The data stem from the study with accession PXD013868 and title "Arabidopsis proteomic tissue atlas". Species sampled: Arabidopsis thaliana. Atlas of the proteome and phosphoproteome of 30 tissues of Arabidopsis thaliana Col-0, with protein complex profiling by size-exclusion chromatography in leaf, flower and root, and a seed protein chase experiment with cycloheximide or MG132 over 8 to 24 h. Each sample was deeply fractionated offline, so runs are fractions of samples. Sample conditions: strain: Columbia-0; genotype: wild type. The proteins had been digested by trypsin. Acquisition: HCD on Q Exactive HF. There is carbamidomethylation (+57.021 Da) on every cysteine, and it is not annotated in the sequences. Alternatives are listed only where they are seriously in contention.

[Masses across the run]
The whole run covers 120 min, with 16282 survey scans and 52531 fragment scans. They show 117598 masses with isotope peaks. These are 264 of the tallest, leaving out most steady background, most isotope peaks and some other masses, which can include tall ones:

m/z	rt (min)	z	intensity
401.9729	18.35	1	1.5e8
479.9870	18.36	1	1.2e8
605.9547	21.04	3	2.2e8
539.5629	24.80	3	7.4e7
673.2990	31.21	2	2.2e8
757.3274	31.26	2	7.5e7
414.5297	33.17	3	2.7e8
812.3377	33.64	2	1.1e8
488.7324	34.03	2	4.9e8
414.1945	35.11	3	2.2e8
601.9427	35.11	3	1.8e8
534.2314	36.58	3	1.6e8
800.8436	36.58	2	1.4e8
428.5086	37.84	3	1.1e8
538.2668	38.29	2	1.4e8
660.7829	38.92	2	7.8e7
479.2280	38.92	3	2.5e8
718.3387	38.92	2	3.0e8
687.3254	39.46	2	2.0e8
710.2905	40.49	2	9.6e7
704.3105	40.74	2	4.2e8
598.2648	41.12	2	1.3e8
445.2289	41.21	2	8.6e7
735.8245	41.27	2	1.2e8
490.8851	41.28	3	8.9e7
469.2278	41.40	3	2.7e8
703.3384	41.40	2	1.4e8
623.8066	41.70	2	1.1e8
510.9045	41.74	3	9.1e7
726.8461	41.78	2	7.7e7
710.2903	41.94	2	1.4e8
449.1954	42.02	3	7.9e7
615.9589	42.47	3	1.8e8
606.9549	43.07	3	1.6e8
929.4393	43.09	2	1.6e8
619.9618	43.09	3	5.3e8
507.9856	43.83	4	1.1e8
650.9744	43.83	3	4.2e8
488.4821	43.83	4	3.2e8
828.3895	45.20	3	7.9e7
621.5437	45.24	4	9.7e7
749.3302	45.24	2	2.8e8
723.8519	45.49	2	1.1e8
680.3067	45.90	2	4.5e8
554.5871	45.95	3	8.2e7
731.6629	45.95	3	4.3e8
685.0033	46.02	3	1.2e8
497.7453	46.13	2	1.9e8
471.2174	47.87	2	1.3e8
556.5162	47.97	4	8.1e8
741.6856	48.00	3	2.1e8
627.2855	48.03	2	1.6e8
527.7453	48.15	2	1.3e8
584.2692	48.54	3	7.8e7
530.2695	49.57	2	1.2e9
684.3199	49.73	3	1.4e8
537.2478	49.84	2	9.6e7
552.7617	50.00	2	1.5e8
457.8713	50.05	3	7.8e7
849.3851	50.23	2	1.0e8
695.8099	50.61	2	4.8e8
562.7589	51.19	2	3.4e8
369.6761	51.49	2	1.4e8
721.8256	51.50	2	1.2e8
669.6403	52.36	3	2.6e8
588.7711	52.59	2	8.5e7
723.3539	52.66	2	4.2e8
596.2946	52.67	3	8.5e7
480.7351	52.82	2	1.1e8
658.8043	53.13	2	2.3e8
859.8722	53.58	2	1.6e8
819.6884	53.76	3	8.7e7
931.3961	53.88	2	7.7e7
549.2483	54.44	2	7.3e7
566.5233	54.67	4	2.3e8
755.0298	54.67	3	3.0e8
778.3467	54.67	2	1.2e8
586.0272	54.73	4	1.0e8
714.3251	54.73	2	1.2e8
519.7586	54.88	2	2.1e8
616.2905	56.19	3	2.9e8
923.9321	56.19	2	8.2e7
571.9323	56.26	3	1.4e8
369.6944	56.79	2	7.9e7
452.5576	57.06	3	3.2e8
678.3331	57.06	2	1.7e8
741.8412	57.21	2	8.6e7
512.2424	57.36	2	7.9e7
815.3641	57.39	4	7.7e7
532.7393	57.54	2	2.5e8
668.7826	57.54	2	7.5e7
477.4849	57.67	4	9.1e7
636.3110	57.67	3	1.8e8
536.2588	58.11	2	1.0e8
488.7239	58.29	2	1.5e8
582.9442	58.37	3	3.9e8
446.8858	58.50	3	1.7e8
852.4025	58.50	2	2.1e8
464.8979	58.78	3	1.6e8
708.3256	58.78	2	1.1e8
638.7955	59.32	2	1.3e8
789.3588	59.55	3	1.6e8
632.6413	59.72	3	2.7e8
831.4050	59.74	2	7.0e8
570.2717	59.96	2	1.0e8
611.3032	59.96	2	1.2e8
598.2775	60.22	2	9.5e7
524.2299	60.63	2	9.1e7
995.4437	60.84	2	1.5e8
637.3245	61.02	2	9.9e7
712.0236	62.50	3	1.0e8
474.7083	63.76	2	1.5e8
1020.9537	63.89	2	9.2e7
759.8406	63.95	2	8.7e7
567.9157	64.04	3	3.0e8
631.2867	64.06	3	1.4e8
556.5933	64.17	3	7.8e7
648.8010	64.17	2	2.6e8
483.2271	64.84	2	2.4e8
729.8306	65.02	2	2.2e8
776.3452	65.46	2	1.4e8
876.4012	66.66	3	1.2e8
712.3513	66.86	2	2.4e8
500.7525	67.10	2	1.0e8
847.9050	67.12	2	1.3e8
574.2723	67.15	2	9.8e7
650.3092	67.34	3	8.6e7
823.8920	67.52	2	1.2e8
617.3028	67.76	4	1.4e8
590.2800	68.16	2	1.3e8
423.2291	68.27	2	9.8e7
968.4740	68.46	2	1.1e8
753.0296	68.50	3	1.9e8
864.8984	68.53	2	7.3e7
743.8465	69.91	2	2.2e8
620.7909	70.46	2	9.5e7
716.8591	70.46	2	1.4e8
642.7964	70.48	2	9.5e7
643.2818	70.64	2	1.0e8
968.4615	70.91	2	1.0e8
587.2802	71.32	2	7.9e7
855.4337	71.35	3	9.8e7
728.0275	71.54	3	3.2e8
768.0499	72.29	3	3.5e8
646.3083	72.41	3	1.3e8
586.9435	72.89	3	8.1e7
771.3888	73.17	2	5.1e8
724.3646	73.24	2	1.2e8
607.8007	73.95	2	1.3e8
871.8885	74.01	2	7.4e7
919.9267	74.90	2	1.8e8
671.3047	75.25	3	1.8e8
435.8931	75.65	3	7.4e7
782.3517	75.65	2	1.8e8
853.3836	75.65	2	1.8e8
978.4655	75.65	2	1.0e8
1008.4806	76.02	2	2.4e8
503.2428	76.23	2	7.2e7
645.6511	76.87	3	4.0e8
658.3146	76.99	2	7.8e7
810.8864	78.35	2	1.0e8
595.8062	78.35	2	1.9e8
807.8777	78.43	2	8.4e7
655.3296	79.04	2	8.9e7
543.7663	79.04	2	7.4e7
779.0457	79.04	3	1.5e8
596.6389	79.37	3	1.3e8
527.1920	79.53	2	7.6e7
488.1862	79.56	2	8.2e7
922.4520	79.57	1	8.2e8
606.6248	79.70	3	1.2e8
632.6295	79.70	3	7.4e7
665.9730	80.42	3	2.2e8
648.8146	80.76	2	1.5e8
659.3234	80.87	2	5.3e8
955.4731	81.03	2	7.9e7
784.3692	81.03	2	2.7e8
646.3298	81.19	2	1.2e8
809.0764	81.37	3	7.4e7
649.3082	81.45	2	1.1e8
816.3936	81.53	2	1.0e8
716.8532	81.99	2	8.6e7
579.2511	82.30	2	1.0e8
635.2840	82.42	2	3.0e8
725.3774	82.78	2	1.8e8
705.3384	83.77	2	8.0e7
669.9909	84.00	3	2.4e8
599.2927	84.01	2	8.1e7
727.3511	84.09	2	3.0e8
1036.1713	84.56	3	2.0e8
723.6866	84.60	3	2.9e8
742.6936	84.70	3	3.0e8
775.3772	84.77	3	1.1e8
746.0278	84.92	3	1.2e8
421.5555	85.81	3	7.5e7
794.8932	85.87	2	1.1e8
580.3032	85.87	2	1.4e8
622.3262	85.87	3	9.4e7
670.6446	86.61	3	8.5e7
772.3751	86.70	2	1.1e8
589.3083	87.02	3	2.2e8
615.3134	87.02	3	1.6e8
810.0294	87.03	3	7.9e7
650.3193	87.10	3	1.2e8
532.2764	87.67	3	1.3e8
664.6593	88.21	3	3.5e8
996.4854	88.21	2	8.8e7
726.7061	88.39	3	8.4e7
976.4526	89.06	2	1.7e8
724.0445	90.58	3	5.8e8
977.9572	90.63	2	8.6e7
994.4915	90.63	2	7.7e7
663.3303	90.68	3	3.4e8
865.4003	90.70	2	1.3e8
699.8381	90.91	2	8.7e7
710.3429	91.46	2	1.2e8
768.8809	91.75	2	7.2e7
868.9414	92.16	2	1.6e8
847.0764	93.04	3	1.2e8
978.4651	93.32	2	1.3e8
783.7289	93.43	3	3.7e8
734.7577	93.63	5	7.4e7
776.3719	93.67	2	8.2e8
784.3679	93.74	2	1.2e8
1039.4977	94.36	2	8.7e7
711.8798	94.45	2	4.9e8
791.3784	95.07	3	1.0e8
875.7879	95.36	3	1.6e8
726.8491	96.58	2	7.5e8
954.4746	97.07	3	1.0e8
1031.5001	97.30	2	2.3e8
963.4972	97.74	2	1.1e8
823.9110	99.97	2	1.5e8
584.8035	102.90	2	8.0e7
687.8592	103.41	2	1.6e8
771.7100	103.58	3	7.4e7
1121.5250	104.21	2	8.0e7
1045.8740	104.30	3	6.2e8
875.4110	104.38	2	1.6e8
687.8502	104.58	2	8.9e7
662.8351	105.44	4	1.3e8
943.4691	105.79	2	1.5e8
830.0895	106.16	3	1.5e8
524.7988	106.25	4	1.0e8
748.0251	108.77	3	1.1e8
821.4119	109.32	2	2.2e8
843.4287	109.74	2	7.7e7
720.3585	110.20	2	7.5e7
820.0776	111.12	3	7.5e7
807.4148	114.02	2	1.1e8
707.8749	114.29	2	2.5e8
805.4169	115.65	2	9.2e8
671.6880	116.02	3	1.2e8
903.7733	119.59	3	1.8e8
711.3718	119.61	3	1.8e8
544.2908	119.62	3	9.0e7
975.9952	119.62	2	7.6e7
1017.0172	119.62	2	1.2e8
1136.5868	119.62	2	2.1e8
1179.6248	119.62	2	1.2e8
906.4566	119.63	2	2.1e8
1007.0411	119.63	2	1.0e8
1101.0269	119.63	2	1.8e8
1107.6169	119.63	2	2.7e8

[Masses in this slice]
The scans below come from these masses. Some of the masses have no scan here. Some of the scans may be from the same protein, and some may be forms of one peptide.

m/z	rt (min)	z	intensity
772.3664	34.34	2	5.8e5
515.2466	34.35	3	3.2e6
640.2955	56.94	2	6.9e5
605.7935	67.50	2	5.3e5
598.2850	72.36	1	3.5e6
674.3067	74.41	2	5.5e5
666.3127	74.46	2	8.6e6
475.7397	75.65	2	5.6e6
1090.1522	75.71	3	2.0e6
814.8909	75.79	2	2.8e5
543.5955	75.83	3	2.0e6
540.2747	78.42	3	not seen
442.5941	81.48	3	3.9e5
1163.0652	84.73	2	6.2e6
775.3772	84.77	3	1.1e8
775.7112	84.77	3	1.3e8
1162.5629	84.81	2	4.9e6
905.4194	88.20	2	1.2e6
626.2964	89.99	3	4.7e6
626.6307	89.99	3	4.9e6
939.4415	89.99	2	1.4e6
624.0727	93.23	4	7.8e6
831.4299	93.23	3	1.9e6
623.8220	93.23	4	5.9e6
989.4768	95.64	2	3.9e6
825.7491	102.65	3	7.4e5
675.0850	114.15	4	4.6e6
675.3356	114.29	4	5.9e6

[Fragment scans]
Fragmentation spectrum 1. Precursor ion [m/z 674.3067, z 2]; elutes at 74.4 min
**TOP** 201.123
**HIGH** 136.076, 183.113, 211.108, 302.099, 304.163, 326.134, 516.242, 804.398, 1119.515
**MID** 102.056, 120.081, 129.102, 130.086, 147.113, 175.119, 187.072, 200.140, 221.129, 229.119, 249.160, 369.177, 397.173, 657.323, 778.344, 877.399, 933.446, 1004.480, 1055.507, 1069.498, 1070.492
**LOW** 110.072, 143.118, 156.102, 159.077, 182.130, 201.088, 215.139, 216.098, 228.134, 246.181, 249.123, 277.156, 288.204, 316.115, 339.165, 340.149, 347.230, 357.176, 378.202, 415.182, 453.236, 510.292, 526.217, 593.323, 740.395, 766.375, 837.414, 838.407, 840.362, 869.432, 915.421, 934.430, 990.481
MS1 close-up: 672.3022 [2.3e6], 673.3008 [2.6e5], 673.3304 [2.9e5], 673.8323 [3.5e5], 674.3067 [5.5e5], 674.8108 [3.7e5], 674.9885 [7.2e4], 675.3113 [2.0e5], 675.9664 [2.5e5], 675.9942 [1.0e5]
Matches:
* EVDAEFM[Oxidation]YTVK, probability 90%
Ions assigned: 102.056 -> a1 | 120.081 -> F immonium | 129.102 -> y1-H2O | 130.086 -> y1-NH3 | 136.076 -> Y immonium | 147.113 -> y1 | 159.077 -> int. DA-CO | 187.072 -> int. DA | 201.088 -> int. AE | 201.123 -> a2 | 211.108 -> b2-H2O | 229.119 -> b2 | 246.181 -> y2 | 316.115 -> int. DAE | 326.134 -> b3-H2O | 347.230 -> y3 | 397.173 -> b4-H2O | 415.182 -> b4 | 510.292 -> y4 | 526.217 -> b5-H2O | 657.323 -> y5 | 740.395 -> y6-CH4SO | 804.398 -> y6 | 915.421 -> y7-H2O | 933.446 -> y7 | 1004.480 -> y8 | 1055.507 -> y9-CH4SO | 1119.515 -> y9

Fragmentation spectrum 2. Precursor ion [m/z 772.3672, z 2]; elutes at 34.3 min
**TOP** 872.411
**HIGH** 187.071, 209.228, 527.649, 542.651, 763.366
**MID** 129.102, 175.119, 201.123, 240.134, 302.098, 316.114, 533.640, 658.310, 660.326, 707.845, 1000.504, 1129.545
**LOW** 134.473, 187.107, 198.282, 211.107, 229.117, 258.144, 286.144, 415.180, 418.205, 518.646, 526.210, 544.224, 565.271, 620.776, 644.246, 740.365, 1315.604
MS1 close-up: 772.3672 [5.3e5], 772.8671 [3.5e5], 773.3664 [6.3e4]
Matches:
* EVGEEKPDLENER, probability 99%
Ions assigned: 175.119 -> y1 | 187.071 -> int. GE | 201.123 -> a2 | 211.107 -> b2-H2O | 229.117 -> b2 | 258.144 -> a3 | 286.144 -> b3 | 316.114 -> int. GEE | 415.180 -> b4 | 418.205 -> y3 | 526.210 -> b5-H2O | 544.224 -> b5 | 565.271 -> y9++ | 620.776 -> b11++ | 658.310 -> y11++ | 660.326 -> y5 | 707.845 -> y12++ | 763.366 -> p-H2O++ | 872.411 -> y7 | 1000.504 -> y8 | 1129.545 -> y9 | 1315.604 -> y11

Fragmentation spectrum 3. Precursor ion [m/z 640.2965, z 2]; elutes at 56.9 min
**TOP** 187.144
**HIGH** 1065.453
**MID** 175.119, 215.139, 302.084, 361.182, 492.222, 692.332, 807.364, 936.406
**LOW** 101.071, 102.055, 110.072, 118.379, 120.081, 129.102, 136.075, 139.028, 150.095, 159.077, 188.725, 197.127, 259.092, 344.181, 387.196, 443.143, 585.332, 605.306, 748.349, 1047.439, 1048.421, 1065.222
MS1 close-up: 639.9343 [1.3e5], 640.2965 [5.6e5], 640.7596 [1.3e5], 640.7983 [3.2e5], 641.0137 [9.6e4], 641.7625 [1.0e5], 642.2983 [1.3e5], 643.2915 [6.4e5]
Matches:
* TIEEDSLMGER, probability 99%
Ions assigned: 102.055 -> E immonium | 175.119 -> y1 | 187.144 -> a2 | 197.127 -> b2-H2O | 215.139 -> b2 | 259.092 -> int. EE | 344.181 -> b3 | 361.182 -> y3 | 492.222 -> y4 | 605.306 -> y5 | 692.332 -> y6 | 807.364 -> y7 | 936.406 -> y8 | 1047.439 -> y9-H2O | 1048.421 -> y9-NH3 | 1065.453 -> y9

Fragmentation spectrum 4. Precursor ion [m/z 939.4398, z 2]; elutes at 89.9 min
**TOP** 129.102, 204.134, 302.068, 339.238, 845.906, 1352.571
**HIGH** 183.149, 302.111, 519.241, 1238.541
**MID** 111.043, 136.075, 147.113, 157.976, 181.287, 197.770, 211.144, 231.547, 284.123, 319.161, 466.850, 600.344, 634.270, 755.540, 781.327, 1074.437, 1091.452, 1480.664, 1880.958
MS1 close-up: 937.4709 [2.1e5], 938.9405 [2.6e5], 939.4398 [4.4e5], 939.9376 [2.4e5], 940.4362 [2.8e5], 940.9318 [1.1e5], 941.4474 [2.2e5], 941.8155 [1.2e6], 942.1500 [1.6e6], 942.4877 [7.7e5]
Matches:
* GEPLKNFFYFDAEDGK with an M+1 precursor, probability 99%
Ions assigned: 129.102 -> y1-H2O | 136.075 -> Y immonium | 147.113 -> y1 | 183.149 -> int. PL-CO | 204.134 -> y2 | 211.144 -> int. PL | 284.123 -> b3 | 319.161 -> y3 | 339.238 -> int. PLK | 519.241 -> y5 | 634.270 -> y6 | 781.327 -> y7 | 845.906 -> y14++ | 1074.437 -> y9-NH3 | 1091.452 -> y9 | 1238.541 -> y10 | 1352.571 -> y11 | 1480.664 -> y12

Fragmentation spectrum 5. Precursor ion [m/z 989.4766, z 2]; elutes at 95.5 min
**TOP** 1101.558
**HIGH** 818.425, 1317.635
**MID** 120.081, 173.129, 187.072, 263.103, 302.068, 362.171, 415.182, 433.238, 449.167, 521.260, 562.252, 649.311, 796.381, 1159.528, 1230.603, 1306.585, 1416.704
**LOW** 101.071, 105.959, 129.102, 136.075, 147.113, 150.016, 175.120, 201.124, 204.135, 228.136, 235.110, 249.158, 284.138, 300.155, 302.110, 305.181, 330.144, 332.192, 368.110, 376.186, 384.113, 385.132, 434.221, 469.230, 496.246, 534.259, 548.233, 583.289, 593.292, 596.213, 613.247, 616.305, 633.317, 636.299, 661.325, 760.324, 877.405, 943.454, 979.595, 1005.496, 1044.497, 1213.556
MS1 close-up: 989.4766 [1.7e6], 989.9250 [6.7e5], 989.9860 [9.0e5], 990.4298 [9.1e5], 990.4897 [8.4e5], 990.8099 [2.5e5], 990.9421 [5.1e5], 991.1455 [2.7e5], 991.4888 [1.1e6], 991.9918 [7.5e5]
Matches:
* GEIDFVSEPWPSISESAK, probability 99%
Ions assigned: 120.081 -> F immonium | 129.102 -> y1-H2O | 147.113 -> y1 | 187.072 -> b2 | 201.124 -> y2-NH3 | 235.110 -> int. DF-CO | 263.103 -> int. DF | 284.138 -> int. PW | 300.155 -> b3 | 305.181 -> y3 | 362.171 -> int. DFV | 376.186 -> int. IDF | 415.182 -> b4 | 434.221 -> y4 | 521.260 -> y5 | 534.259 -> a5 | 562.252 -> b5 | 661.325 -> b6 | 818.425 -> y8 | 877.405 -> b8 | 1101.558 -> y10 | 1230.603 -> y11 | 1317.635 -> y12 | 1416.704 -> y13

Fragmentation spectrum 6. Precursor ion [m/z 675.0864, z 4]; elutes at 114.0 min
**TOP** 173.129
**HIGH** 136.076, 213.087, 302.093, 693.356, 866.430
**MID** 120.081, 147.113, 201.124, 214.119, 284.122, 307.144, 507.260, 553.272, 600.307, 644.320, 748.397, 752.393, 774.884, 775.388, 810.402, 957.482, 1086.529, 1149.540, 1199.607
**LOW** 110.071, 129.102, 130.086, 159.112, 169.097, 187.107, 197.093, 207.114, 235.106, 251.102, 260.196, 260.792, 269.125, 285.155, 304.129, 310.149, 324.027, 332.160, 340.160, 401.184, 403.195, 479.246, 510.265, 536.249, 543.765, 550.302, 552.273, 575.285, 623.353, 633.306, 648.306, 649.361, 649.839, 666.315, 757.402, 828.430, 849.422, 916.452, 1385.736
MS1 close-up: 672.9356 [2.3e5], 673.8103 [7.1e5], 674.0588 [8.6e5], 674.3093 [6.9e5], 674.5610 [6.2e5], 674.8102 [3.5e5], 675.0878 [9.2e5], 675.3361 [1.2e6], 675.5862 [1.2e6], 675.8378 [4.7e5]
Matches:
* SLATHLENPDAYSVIEEALHSICK, probability 99%
Ions assigned: 110.071 -> H immonium | 129.102 -> y1-H2O | 130.086 -> y1-NH3 | 136.076 -> Y immonium | 147.113 -> y1 | 159.112 -> int. SV-CO | 169.097 -> int. SV-H2O | 173.129 -> a2 | 187.107 -> int. SV | 201.124 -> b2 | 207.114 -> int. AY-CO | 213.087 -> int. PD | 235.106 -> int. AY | 251.102 -> int. YS | 284.122 -> int. PDA | 307.144 -> y2 | 310.149 -> int. ATH | 403.195 -> y3-NH3 | 479.246 -> y8++ | 507.260 -> y4 | 510.265 -> b5 | 543.765 -> y9++ | 575.285 -> b11++ | 600.307 -> y10++ | 623.353 -> b6 | 644.320 -> y5 | 648.306 -> b12-NH3++ | 649.839 -> y11++ | 693.356 -> y12++ | 752.393 -> b7 | 757.402 -> y6 | 774.884 -> y13++ | 775.388 -> y13++ 13C | 810.402 -> y14++ | 828.430 -> y7 | 849.422 -> b8-NH3 | 866.430 -> b8 | 916.452 -> y16++ | 957.482 -> y8 | 1086.529 -> y9 | 1149.540 -> b11 | 1199.607 -> y10 | 1385.736 -> y12

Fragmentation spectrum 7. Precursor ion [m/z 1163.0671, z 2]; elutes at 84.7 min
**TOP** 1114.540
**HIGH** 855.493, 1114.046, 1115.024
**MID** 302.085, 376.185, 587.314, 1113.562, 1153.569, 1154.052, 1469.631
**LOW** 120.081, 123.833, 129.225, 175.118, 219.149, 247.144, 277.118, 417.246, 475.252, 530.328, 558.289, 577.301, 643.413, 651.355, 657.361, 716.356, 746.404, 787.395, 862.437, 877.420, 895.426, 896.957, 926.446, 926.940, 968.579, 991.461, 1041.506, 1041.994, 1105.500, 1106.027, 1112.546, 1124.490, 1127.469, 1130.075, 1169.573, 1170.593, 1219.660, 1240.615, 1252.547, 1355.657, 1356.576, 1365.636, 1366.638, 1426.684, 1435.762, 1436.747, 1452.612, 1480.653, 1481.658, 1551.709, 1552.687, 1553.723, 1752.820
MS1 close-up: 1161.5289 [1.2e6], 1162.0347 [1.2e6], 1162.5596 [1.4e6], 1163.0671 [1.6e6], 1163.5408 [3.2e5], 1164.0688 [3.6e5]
Matches:
* ELCEGNSVSENHIPDILLER with an M+1 precursor, probability 99%
Ions assigned: 175.118 -> y1 | 417.246 -> y3 | 530.328 -> y4 | 643.413 -> y5 | 855.493 -> y7 | 896.957 -> y16++ | 968.579 -> y8 | 1041.506 -> y18++ | 1153.569 -> p-H2O++ | 1154.052 -> p-NH3++ | 1219.660 -> y10 | 1435.762 -> y12 | 1452.612 -> b13-NH3 | 1469.631 -> b13

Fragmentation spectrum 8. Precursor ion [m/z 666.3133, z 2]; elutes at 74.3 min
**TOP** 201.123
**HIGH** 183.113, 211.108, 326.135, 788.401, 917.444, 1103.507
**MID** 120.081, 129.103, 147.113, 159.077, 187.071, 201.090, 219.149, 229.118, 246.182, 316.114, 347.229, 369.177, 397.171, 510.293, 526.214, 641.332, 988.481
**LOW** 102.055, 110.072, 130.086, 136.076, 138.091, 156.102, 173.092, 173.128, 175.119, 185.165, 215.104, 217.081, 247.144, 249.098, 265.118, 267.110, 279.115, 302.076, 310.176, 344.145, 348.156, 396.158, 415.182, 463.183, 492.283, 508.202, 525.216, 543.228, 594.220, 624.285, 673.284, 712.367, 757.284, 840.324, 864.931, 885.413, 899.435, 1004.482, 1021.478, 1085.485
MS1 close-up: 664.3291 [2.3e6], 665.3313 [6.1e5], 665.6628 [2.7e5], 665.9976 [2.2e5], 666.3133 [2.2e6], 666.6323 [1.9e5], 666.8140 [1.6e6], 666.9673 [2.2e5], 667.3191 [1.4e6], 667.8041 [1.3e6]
Against scan 1, this peptide measures about 15.99 Da lighter. Shared peaks include that scan's b2, b4, y1, y2, y3 and y4. Moved by the same mass: scan 1's y5 to 641.332, y6 to 788.401, y7 to 917.444, y8 to 988.481, y9 to 1103.507.
Matches:
* EVDAEFMYTVK, probability 99%
Ions assigned: 102.055 -> a1 | 120.081 -> F immonium | 129.103 -> y1-H2O | 130.086 -> y1-NH3 | 136.076 -> Y immonium | 147.113 -> y1 | 159.077 -> int. DA-CO | 187.071 -> int. DA | 201.123 -> a2 | 211.108 -> b2-H2O | 215.104 -> int. VD | 229.118 -> b2 | 246.182 -> y2 | 265.118 -> int. YT | 279.115 -> int. FM | 316.114 -> int. DAE | 326.135 -> b3-H2O | 344.145 -> b3 | 347.229 -> y3 | 348.156 -> int. AEF | 396.158 -> int. MYT | 397.171 -> b4-H2O | 415.182 -> b4 | 463.183 -> int. DAEF | 492.283 -> y4-H2O | 510.293 -> y4 | 526.214 -> b5-H2O | 543.228 -> int. FMYT | 641.332 -> y5 | 673.284 -> b6-H2O | 788.401 -> y6 | 899.435 -> y7-H2O | 917.444 -> y7 | 988.481 -> y8 | 1103.507 -> y9

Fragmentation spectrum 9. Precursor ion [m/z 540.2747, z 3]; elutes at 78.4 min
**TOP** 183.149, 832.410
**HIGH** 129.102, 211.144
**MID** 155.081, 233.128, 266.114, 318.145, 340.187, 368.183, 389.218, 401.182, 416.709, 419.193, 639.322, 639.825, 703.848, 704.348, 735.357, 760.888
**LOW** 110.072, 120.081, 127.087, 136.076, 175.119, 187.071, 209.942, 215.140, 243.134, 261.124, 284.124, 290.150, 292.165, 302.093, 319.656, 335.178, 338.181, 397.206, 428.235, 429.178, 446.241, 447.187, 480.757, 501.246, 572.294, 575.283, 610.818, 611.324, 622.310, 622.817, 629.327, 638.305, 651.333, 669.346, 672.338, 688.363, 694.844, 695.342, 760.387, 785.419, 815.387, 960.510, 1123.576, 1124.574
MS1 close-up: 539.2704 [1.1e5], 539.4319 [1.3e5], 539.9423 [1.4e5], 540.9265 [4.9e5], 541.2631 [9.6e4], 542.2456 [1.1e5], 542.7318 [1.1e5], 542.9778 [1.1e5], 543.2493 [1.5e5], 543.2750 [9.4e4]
Matches: unassigned

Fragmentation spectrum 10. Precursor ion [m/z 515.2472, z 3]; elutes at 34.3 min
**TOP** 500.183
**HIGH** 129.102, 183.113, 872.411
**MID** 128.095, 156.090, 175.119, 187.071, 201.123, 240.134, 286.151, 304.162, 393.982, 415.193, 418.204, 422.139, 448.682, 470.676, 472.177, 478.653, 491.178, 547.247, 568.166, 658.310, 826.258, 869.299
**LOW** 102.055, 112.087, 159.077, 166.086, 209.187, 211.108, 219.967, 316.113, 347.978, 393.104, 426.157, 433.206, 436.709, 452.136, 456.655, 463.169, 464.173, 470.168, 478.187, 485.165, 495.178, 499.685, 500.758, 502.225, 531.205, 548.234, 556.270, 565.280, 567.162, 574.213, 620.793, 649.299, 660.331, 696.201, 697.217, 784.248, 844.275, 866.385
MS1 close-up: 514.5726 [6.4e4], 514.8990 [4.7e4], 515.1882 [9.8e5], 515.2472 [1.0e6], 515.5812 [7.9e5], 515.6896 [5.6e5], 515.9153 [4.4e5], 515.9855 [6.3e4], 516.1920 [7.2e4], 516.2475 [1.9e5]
The same neutral mass as scan 2, at another charge and at about the same time. Shared peaks include that scan's y1, y3, y5, y7, y9++ and y11++.
Matches:
* EVGEEKPDLENER, probability 99%
Ions assigned: 102.055 -> a1 | 112.087 -> R-NH3 immonium | 175.119 -> y1 | 201.123 -> a2 | 211.108 -> b2-H2O | 286.151 -> y2-H2O | 304.162 -> y2 | 316.113 -> int. GEE | 418.204 -> y3 | 436.709 -> y7++ | 500.758 -> y8++ | 547.247 -> y4 | 556.270 -> y9-H2O++ | 565.280 -> y9++ | 620.793 -> b11++ | 649.299 -> y11-H2O++ | 658.310 -> y11++ | 660.331 -> y5 | 866.385 -> b8-H2O | 872.411 -> y7

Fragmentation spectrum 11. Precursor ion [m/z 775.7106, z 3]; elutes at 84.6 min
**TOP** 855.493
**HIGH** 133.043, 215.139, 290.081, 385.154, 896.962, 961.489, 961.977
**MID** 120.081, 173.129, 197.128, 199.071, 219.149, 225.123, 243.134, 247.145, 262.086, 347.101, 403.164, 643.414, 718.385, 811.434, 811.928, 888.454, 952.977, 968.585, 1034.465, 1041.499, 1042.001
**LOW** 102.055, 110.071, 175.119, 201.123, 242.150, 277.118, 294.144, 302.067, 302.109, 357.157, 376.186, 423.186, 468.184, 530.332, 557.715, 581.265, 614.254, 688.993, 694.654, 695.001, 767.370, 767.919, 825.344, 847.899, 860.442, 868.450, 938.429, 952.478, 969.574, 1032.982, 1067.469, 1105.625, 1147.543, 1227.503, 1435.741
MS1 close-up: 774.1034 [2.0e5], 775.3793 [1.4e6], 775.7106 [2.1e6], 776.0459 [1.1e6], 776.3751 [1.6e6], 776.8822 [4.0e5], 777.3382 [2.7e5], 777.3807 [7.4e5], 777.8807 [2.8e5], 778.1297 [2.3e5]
Matches:
* ELCEGNSVSENHIPDILLER with an M+1 precursor, probability 99%
Ions assigned: 102.055 -> a1 | 110.071 -> H immonium | 133.043 -> C(cam) immonium | 175.119 -> y1 | 215.139 -> a2 | 225.123 -> b2-H2O | 243.134 -> b2 | 262.086 -> int. CE-CO | 290.081 -> int. CE | 347.101 -> int. CEG | 385.154 -> b3-H2O | 403.164 -> b3 | 468.184 -> int. SENH | 530.332 -> y4 | 643.414 -> y5 | 718.385 -> y12++ | 767.919 -> y13++ | 811.434 -> y14++ | 855.493 -> y7 | 868.450 -> y15++ | 888.454 -> y16-NH3++ | 896.962 -> y16++ | 952.478 -> y17-H2O++ | 952.977 -> y17-NH3++ | 961.489 -> y17++ | 968.585 -> y8 | 1032.982 -> y18-NH3++ | 1041.499 -> y18++ | 1042.001 -> y18++ 13C | 1105.625 -> y9 | 1435.741 -> y12

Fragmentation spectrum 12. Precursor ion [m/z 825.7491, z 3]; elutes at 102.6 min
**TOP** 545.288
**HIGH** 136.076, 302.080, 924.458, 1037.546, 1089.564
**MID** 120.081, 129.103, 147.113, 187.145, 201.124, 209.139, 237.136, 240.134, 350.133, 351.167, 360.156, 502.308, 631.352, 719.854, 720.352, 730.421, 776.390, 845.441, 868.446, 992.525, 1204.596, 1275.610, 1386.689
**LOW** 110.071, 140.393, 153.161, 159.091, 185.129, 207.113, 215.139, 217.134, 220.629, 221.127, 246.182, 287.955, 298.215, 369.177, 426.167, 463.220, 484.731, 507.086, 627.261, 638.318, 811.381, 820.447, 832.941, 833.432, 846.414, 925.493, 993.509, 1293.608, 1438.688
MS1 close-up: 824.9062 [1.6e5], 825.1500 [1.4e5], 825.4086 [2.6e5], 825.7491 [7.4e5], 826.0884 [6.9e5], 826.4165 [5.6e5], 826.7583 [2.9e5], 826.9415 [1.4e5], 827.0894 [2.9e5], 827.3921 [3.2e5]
Matches:
* [Gln->pyro-Glu]-QKEEELALLYADPFDVEAQRK, probability 99%
Ions assigned: 120.081 -> F immonium | 129.103 -> y1-H2O | 136.076 -> Y immonium | 147.113 -> y1 | 185.129 -> int. LA | 240.134 -> b2 | 298.215 -> int. LAL | 350.133 -> int. YAD | 351.167 -> b3-H2O | 360.156 -> int. DPF | 369.177 -> b3 | 463.220 -> int. LYAD | 502.308 -> y4 | 545.288 -> y9++ | 627.261 -> b5 | 631.352 -> y5 | 638.318 -> y11++ | 719.854 -> y12++ | 720.352 -> y12++ 13C | 730.421 -> y6 | 776.390 -> y13++ | 811.381 -> b7 | 832.941 -> y14++ | 845.441 -> y7 | 868.446 -> y15++ | 924.458 -> b8 | 992.525 -> y8 | 1037.546 -> b9 | 1089.564 -> y9 | 1204.596 -> y10 | 1275.610 -> y11 | 1386.689 -> b12 | 1438.688 -> y12

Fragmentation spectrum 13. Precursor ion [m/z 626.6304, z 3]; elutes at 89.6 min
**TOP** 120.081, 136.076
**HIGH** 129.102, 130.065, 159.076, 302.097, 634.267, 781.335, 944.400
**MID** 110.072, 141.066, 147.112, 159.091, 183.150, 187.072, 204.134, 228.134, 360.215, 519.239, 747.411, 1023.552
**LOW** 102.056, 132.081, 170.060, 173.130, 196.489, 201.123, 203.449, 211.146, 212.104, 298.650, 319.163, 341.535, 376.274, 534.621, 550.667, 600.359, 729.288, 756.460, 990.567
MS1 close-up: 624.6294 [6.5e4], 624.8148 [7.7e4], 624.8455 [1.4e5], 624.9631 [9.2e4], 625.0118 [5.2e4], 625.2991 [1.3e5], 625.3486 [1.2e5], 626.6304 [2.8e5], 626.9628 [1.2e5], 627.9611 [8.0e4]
Matches:
* GEPLKNFFYFDAEDGK with an M+1 precursor, probability 98%
Ions assigned: 102.056 -> E immonium | 120.081 -> F immonium | 129.102 -> y1-H2O | 136.076 -> Y immonium | 147.112 -> y1 | 159.076 -> a2 | 183.150 -> int. PL-CO | 187.072 -> b2 | 204.134 -> y2 | 211.146 -> int. PL | 302.097 -> int. EDG | 319.163 -> y3 | 519.239 -> y5 | 634.267 -> y6 | 781.335 -> y7 | 944.400 -> y8

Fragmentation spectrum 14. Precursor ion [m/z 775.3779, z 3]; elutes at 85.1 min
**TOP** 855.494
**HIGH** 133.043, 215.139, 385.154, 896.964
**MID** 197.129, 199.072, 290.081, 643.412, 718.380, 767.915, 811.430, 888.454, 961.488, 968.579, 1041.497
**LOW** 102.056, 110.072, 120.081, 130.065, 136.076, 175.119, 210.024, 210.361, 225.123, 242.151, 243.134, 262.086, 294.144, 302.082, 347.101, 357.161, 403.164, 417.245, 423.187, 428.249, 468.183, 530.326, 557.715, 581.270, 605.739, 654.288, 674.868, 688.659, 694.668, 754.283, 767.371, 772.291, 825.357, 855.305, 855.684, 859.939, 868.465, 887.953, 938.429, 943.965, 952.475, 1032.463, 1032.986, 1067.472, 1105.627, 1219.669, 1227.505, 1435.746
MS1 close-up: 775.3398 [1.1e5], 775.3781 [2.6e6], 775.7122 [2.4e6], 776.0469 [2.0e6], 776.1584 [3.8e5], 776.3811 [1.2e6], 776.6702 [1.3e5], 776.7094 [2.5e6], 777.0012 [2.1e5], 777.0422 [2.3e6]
Matches:
* ELCEGNSVSENHIPDILLER, probability 99%
Ions assigned: 102.056 -> a1 | 110.072 -> H immonium | 133.043 -> C(cam) immonium | 175.119 -> y1 | 215.139 -> a2 | 225.123 -> b2-H2O | 243.134 -> b2 | 262.086 -> int. CE-CO | 290.081 -> int. CE | 347.101 -> int. CEG | 385.154 -> b3-H2O | 403.164 -> b3 | 417.245 -> y3 | 428.249 -> y7++ | 468.183 -> int. SENH | 530.326 -> y4 | 643.412 -> y5 | 674.868 -> y11++ | 694.668 -> y18+++ | 718.380 -> y12++ | 767.915 -> y13++ | 772.291 -> b7-H2O | 811.430 -> y14++ | 855.494 -> y7 | 859.939 -> y15-NH3++ | 887.953 -> y16-H2O++ | 888.454 -> y16-NH3++ | 896.964 -> y16++ | 952.475 -> y17-H2O++ | 961.488 -> y17++ | 968.579 -> y8 | 1032.986 -> y18-NH3++ | 1041.497 -> y18++ | 1105.627 -> y9 | 1219.669 -> y10 | 1435.746 -> y12

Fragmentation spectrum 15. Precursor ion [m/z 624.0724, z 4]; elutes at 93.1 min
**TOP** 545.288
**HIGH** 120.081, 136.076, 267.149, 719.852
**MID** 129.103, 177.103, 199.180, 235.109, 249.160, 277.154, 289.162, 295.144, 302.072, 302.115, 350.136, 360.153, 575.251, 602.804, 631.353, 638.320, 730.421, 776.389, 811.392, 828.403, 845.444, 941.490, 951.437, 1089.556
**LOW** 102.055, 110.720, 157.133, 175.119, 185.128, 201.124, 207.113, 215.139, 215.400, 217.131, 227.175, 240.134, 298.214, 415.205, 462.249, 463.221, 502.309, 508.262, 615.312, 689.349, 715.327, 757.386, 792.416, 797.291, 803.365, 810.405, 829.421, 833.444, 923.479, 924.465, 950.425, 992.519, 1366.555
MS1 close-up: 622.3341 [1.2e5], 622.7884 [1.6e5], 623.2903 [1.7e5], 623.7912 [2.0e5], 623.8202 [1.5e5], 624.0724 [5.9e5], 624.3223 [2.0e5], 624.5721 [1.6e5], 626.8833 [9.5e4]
Matches:
* QKEEELALLYADPFDVEAQRK with an M+1 precursor, probability 99%
Ions assigned: 102.055 -> E immonium | 120.081 -> b2-H2O++ | 129.103 -> y1-H2O | 136.076 -> Y immonium | 157.133 -> int. LA-CO | 185.128 -> int. LA | 199.180 -> int. LL-CO | 207.113 -> int. YA-CO | 227.175 -> int. LL | 235.109 -> int. YA | 240.134 -> b2-NH3 | 249.160 -> int. LY-CO | 277.154 -> int. LY | 298.214 -> int. LAL | 350.136 -> int. YAD | 360.153 -> int. DPF | 462.249 -> b8-H2O++ | 463.221 -> int. LYAD | 502.309 -> y4 | 545.288 -> y9++ | 602.804 -> y10++ | 631.353 -> y5 | 638.320 -> y11++ | 719.852 -> y12++ | 730.421 -> y6 | 757.386 -> b6 | 776.389 -> y13++ | 810.405 -> b7-H2O | 811.392 -> b7-NH3 | 828.403 -> b7 | 845.444 -> y7 | 923.479 -> b8-H2O | 924.465 -> b8-NH3 | 941.490 -> b8 | 992.519 -> y8 | 1089.556 -> y9

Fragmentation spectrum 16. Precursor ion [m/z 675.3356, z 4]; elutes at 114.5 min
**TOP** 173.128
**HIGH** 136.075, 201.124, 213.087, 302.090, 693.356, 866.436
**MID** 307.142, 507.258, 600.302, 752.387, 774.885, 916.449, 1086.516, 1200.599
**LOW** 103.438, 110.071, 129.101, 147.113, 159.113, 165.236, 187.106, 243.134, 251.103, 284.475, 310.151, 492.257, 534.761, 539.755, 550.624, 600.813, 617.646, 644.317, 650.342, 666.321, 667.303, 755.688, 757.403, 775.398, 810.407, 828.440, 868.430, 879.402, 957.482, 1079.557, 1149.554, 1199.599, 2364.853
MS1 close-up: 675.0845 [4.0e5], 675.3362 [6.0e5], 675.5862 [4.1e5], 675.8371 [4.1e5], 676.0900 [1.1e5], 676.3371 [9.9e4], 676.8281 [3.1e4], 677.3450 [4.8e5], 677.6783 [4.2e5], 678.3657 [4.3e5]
Matches:
* SLATHLENPDAYSVIEEALHSICK with an M+1 precursor, probability 99%
Ions assigned: 110.071 -> H immonium | 129.101 -> y1-H2O | 136.075 -> Y immonium | 147.113 -> y1 | 159.113 -> int. SV-CO | 173.128 -> a2 | 187.106 -> int. SV | 201.124 -> b2 | 213.087 -> int. PD | 243.134 -> int. LE | 251.103 -> int. YS | 307.142 -> y2 | 310.151 -> int. ATH | 492.257 -> b5-H2O | 507.258 -> y4 | 534.761 -> y9-H2O++ | 539.755 -> b10++ | 600.302 -> y10++ | 644.317 -> y5 | 693.356 -> y12++ | 752.387 -> b7 | 757.403 -> y6 | 774.885 -> y13++ | 810.407 -> y14++ | 828.440 -> y7 | 866.436 -> b8 | 916.449 -> y16++ | 957.482 -> y8 | 1086.516 -> y9 | 1149.554 -> b11 | 1199.599 -> y10 | 1200.599 -> y10 13C

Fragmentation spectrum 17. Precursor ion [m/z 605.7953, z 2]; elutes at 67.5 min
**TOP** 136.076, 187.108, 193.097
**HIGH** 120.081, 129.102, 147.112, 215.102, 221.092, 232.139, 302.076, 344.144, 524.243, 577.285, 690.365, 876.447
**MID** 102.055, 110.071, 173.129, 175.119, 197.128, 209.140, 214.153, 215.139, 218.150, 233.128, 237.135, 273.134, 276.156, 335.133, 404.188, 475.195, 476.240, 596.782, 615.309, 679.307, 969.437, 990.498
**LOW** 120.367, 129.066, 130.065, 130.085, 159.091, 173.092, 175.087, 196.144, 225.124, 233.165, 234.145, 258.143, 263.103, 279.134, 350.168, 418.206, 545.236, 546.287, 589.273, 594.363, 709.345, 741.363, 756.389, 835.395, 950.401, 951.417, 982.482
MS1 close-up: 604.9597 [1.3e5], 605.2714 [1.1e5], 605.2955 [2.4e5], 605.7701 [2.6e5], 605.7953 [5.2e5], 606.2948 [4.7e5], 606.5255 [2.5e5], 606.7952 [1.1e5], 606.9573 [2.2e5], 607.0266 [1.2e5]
Matches:
* GYNWITAEEK, probability 90%
Ions assigned: 102.055 -> E immonium | 129.102 -> y1-H2O | 130.085 -> y1-NH3 | 136.076 -> Y immonium | 147.112 -> y1 | 159.091 -> W immonium | 193.097 -> a2 | 221.092 -> b2 | 258.143 -> y2-H2O | 276.156 -> y2 | 335.133 -> b3 | 476.240 -> y4 | 577.285 -> y5 | 596.782 -> p-H2O++ | 690.365 -> y6 | 876.447 -> y7 | 990.498 -> y8

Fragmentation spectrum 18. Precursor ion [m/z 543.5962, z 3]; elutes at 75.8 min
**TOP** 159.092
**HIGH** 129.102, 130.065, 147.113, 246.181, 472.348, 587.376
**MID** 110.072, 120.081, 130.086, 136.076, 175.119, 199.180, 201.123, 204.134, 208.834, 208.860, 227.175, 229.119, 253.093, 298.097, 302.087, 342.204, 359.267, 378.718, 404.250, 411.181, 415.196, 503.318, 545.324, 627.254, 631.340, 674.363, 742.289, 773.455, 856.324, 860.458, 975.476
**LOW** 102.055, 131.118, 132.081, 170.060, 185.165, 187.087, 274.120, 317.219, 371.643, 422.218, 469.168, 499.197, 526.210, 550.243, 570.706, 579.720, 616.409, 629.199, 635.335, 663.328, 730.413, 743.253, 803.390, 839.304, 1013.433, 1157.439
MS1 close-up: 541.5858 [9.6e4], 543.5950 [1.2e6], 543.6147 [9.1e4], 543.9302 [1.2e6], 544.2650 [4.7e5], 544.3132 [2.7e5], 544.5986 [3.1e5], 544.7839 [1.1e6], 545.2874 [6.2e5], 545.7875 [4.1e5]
Matches:
* ICHDTDNWDLLVK, probability 99%
Ions assigned: 110.072 -> H immonium | 129.102 -> y1-H2O | 130.086 -> y1-NH3 | 147.113 -> y1 | 159.092 -> W immonium | 199.180 -> int. LL-CO | 201.123 -> int. DL-CO | 227.175 -> int. LL | 229.119 -> int. DL | 246.181 -> y2 | 253.093 -> int. HD | 274.120 -> b2 | 298.097 -> int. CH | 342.204 -> int. DLL | 359.267 -> y3 | 371.643 -> b6++ | 378.718 -> y6-NH3++ | 411.181 -> b3 | 415.196 -> int. WDL | 469.168 -> int. HDTD | 472.348 -> y4 | 526.210 -> b4 | 570.706 -> b9-NH3++ | 587.376 -> y5 | 627.254 -> b5 | 742.289 -> b6 | 773.455 -> y6 | 839.304 -> b7-NH3 | 856.324 -> b7 | 1157.439 -> b9

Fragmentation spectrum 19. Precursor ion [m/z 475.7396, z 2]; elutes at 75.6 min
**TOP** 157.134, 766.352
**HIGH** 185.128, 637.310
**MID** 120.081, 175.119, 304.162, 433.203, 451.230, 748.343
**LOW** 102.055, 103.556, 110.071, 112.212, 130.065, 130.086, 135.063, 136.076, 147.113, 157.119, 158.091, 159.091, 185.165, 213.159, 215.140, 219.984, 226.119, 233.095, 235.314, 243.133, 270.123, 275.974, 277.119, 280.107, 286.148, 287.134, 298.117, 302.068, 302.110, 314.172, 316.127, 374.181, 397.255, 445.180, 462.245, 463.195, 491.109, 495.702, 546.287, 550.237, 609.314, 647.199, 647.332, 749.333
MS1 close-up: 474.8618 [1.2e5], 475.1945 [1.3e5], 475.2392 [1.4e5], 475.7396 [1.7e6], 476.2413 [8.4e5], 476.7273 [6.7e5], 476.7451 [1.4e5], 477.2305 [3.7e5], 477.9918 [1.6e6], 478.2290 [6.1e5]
Matches:
* AIEWFER, probability 99%
Ions assigned: 102.055 -> E immonium | 120.081 -> F immonium | 157.134 -> a2 | 158.091 -> y1-NH3 | 159.091 -> W immonium | 175.119 -> y1 | 185.128 -> b2 | 215.140 -> int. IE-CO | 243.133 -> int. IE | 277.119 -> int. FE | 286.148 -> y2-H2O | 287.134 -> y2-NH3 | 298.117 -> int. EW-H2O | 304.162 -> y2 | 314.172 -> b3 | 316.127 -> int. EW | 451.230 -> y3 | 463.195 -> int. EWF | 637.310 -> y4 | 748.343 -> y5-H2O | 766.352 -> y5

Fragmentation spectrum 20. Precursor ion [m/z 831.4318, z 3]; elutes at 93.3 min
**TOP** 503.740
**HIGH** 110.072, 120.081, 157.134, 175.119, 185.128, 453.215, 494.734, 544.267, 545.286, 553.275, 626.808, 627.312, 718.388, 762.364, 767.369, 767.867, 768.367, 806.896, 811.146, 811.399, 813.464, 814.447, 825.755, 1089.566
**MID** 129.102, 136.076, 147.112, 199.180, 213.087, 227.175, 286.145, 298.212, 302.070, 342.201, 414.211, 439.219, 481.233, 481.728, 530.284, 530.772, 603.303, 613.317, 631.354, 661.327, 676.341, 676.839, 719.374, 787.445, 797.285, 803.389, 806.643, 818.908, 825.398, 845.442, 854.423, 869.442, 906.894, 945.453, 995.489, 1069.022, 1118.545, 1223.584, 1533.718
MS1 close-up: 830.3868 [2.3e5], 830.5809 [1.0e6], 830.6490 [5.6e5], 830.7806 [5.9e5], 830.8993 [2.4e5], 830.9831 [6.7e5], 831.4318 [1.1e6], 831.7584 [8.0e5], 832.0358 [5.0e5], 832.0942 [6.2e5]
Relative to scan 12, this peptide measures about 17.05 Da heavier. Shared peaks include that scan's y1, y5, y7, y9 and y9++.
Matches:
* QKEEELALLYADPFDVEAQRK, probability 90%
Ions assigned: 120.081 -> b2-H2O++ | 129.102 -> y1-H2O | 136.076 -> Y immonium | 147.112 -> y1 | 545.286 -> y9++ | 631.354 -> y5 | 767.867 -> y13-NH3++ | 768.367 -> y13-NH3++ 13C | 825.755 -> p-NH3+++ | 845.442 -> y7 | 1089.566 -> y9 | 1118.545 -> y19++

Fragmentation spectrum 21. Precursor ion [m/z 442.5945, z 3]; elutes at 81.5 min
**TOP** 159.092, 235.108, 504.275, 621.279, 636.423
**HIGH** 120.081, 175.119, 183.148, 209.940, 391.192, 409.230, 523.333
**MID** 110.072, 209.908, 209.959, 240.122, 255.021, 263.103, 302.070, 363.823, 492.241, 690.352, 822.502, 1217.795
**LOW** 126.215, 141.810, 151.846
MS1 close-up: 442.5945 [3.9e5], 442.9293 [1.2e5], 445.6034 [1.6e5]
Matches:
* GLRPVLWLSER, probability 99%
Ions assigned: 159.092 -> W immonium | 175.119 -> y1 | 391.192 -> y3 | 504.275 -> y4 | 523.333 -> b5 | 636.423 -> b6 | 690.352 -> y5 | 822.502 -> b7

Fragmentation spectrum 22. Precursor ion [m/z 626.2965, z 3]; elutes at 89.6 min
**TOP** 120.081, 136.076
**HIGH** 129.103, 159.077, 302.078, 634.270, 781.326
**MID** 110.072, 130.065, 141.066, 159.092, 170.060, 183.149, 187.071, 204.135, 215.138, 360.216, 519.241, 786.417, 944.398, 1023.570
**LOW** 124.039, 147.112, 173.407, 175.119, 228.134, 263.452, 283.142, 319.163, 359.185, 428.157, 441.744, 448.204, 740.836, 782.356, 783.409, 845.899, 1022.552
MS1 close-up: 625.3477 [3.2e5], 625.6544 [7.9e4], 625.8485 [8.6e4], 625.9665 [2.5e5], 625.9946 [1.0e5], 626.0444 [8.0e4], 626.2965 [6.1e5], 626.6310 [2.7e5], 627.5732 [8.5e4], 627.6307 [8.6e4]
Matches:
* GEPLKNFFYFDAEDGK, probability 99%
Ions assigned: 120.081 -> F immonium | 129.103 -> y1-H2O | 136.076 -> Y immonium | 147.112 -> y1 | 159.077 -> a2 | 187.071 -> b2 | 204.135 -> y2 | 319.163 -> y3 | 448.204 -> y4 | 519.241 -> y5 | 634.270 -> y6 | 740.836 -> y12++ | 781.326 -> y7 | 786.417 -> b7 | 845.899 -> y14++ | 944.398 -> y8

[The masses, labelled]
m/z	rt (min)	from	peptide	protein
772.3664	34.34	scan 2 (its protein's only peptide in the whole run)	EVGEEKPDLENER	At2g44430 (O64877) (rests on one peptide)
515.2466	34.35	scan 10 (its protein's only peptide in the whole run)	EVGEEKPDLENER	At2g44430 (O64877) (rests on one peptide)
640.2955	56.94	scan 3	TIEEDSLMGER	APUM23
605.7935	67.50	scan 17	GYNWITAEEK	Ankyrin repeat family protein (Q8GXW8)
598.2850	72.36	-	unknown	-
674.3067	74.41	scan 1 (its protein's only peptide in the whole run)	EVDAEFM[Oxidation]YTVK	TMN2 (or a close relative) (rests on one peptide)
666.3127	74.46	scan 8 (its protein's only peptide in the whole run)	EVDAEFMYTVK	TMN2 (or a close relative) (rests on one peptide)
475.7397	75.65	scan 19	AIEWFER	At5g46580
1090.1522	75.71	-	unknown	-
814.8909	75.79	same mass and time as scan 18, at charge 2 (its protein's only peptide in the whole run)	ICHDTDNWDLLVK	a variant or close relative of Adenylyl cyclase (Q1JPP0) (rests on one peptide)
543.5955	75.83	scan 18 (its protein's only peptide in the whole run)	ICHDTDNWDLLVK	a variant or close relative of Adenylyl cyclase (Q1JPP0) (rests on one peptide)
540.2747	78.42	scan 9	unknown	-
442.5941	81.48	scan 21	GLRPVLWLSER	Ankyrin repeat family protein (Q8GXW8)
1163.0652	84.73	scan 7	ELCEGNSVSENHIPDILLER with an M+1 precursor	SAE1B-1
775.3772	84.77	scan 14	ELCEGNSVSENHIPDILLER	SAE1B-1
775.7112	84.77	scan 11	ELCEGNSVSENHIPDILLER with an M+1 precursor	SAE1B-1
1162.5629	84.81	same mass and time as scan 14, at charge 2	ELCEGNSVSENHIPDILLER	SAE1B-1
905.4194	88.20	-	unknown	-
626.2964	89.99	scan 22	GEPLKNFFYFDAEDGK	SAE1B-1
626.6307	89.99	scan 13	GEPLKNFFYFDAEDGK with an M+1 precursor	SAE1B-1
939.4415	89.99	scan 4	GEPLKNFFYFDAEDGK with an M+1 precursor	SAE1B-1
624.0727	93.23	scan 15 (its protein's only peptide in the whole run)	QKEEELALLYADPFDVEAQRK with an M+1 precursor	DDI1 (rests on one peptide)
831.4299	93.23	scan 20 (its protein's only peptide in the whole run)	QKEEELALLYADPFDVEAQRK	DDI1 (rests on one peptide)
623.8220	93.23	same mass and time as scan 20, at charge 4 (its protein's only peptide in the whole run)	QKEEELALLYADPFDVEAQRK	DDI1 (rests on one peptide)
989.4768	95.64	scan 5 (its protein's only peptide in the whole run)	GEIDFVSEPWPSISESAK	CPK21 (rests on one peptide)
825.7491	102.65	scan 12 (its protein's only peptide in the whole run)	[Gln->pyro-Glu]-QKEEELALLYADPFDVEAQRK	DDI1 (rests on one peptide)
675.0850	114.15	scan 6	SLATHLENPDAYSVIEEALHSICK	APUM23
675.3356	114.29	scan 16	SLATHLENPDAYSVIEEALHSICK with an M+1 precursor	APUM23

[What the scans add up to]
- Scans 3, 6 and 16: 2 peptides of Pumilio homolog 23 (APUM23, Q9C552). These scans cover residues 16-26 and 183-206 of its 753 residues.
- Scans 4, 7, 11, 13, 14 and 22: 2 peptides of SUMO-activating enzyme subunit 1B-1 (SAE1B-1, P0DI12). These scans cover residues 245-264 and 295-310 of its 320 residues.
- Scans 17 and 21: 2 peptides of Ankyrin repeat family protein (At1g04780, Q8GXW8). These scans cover residues 491-501 and 636-645 of its 664 residues.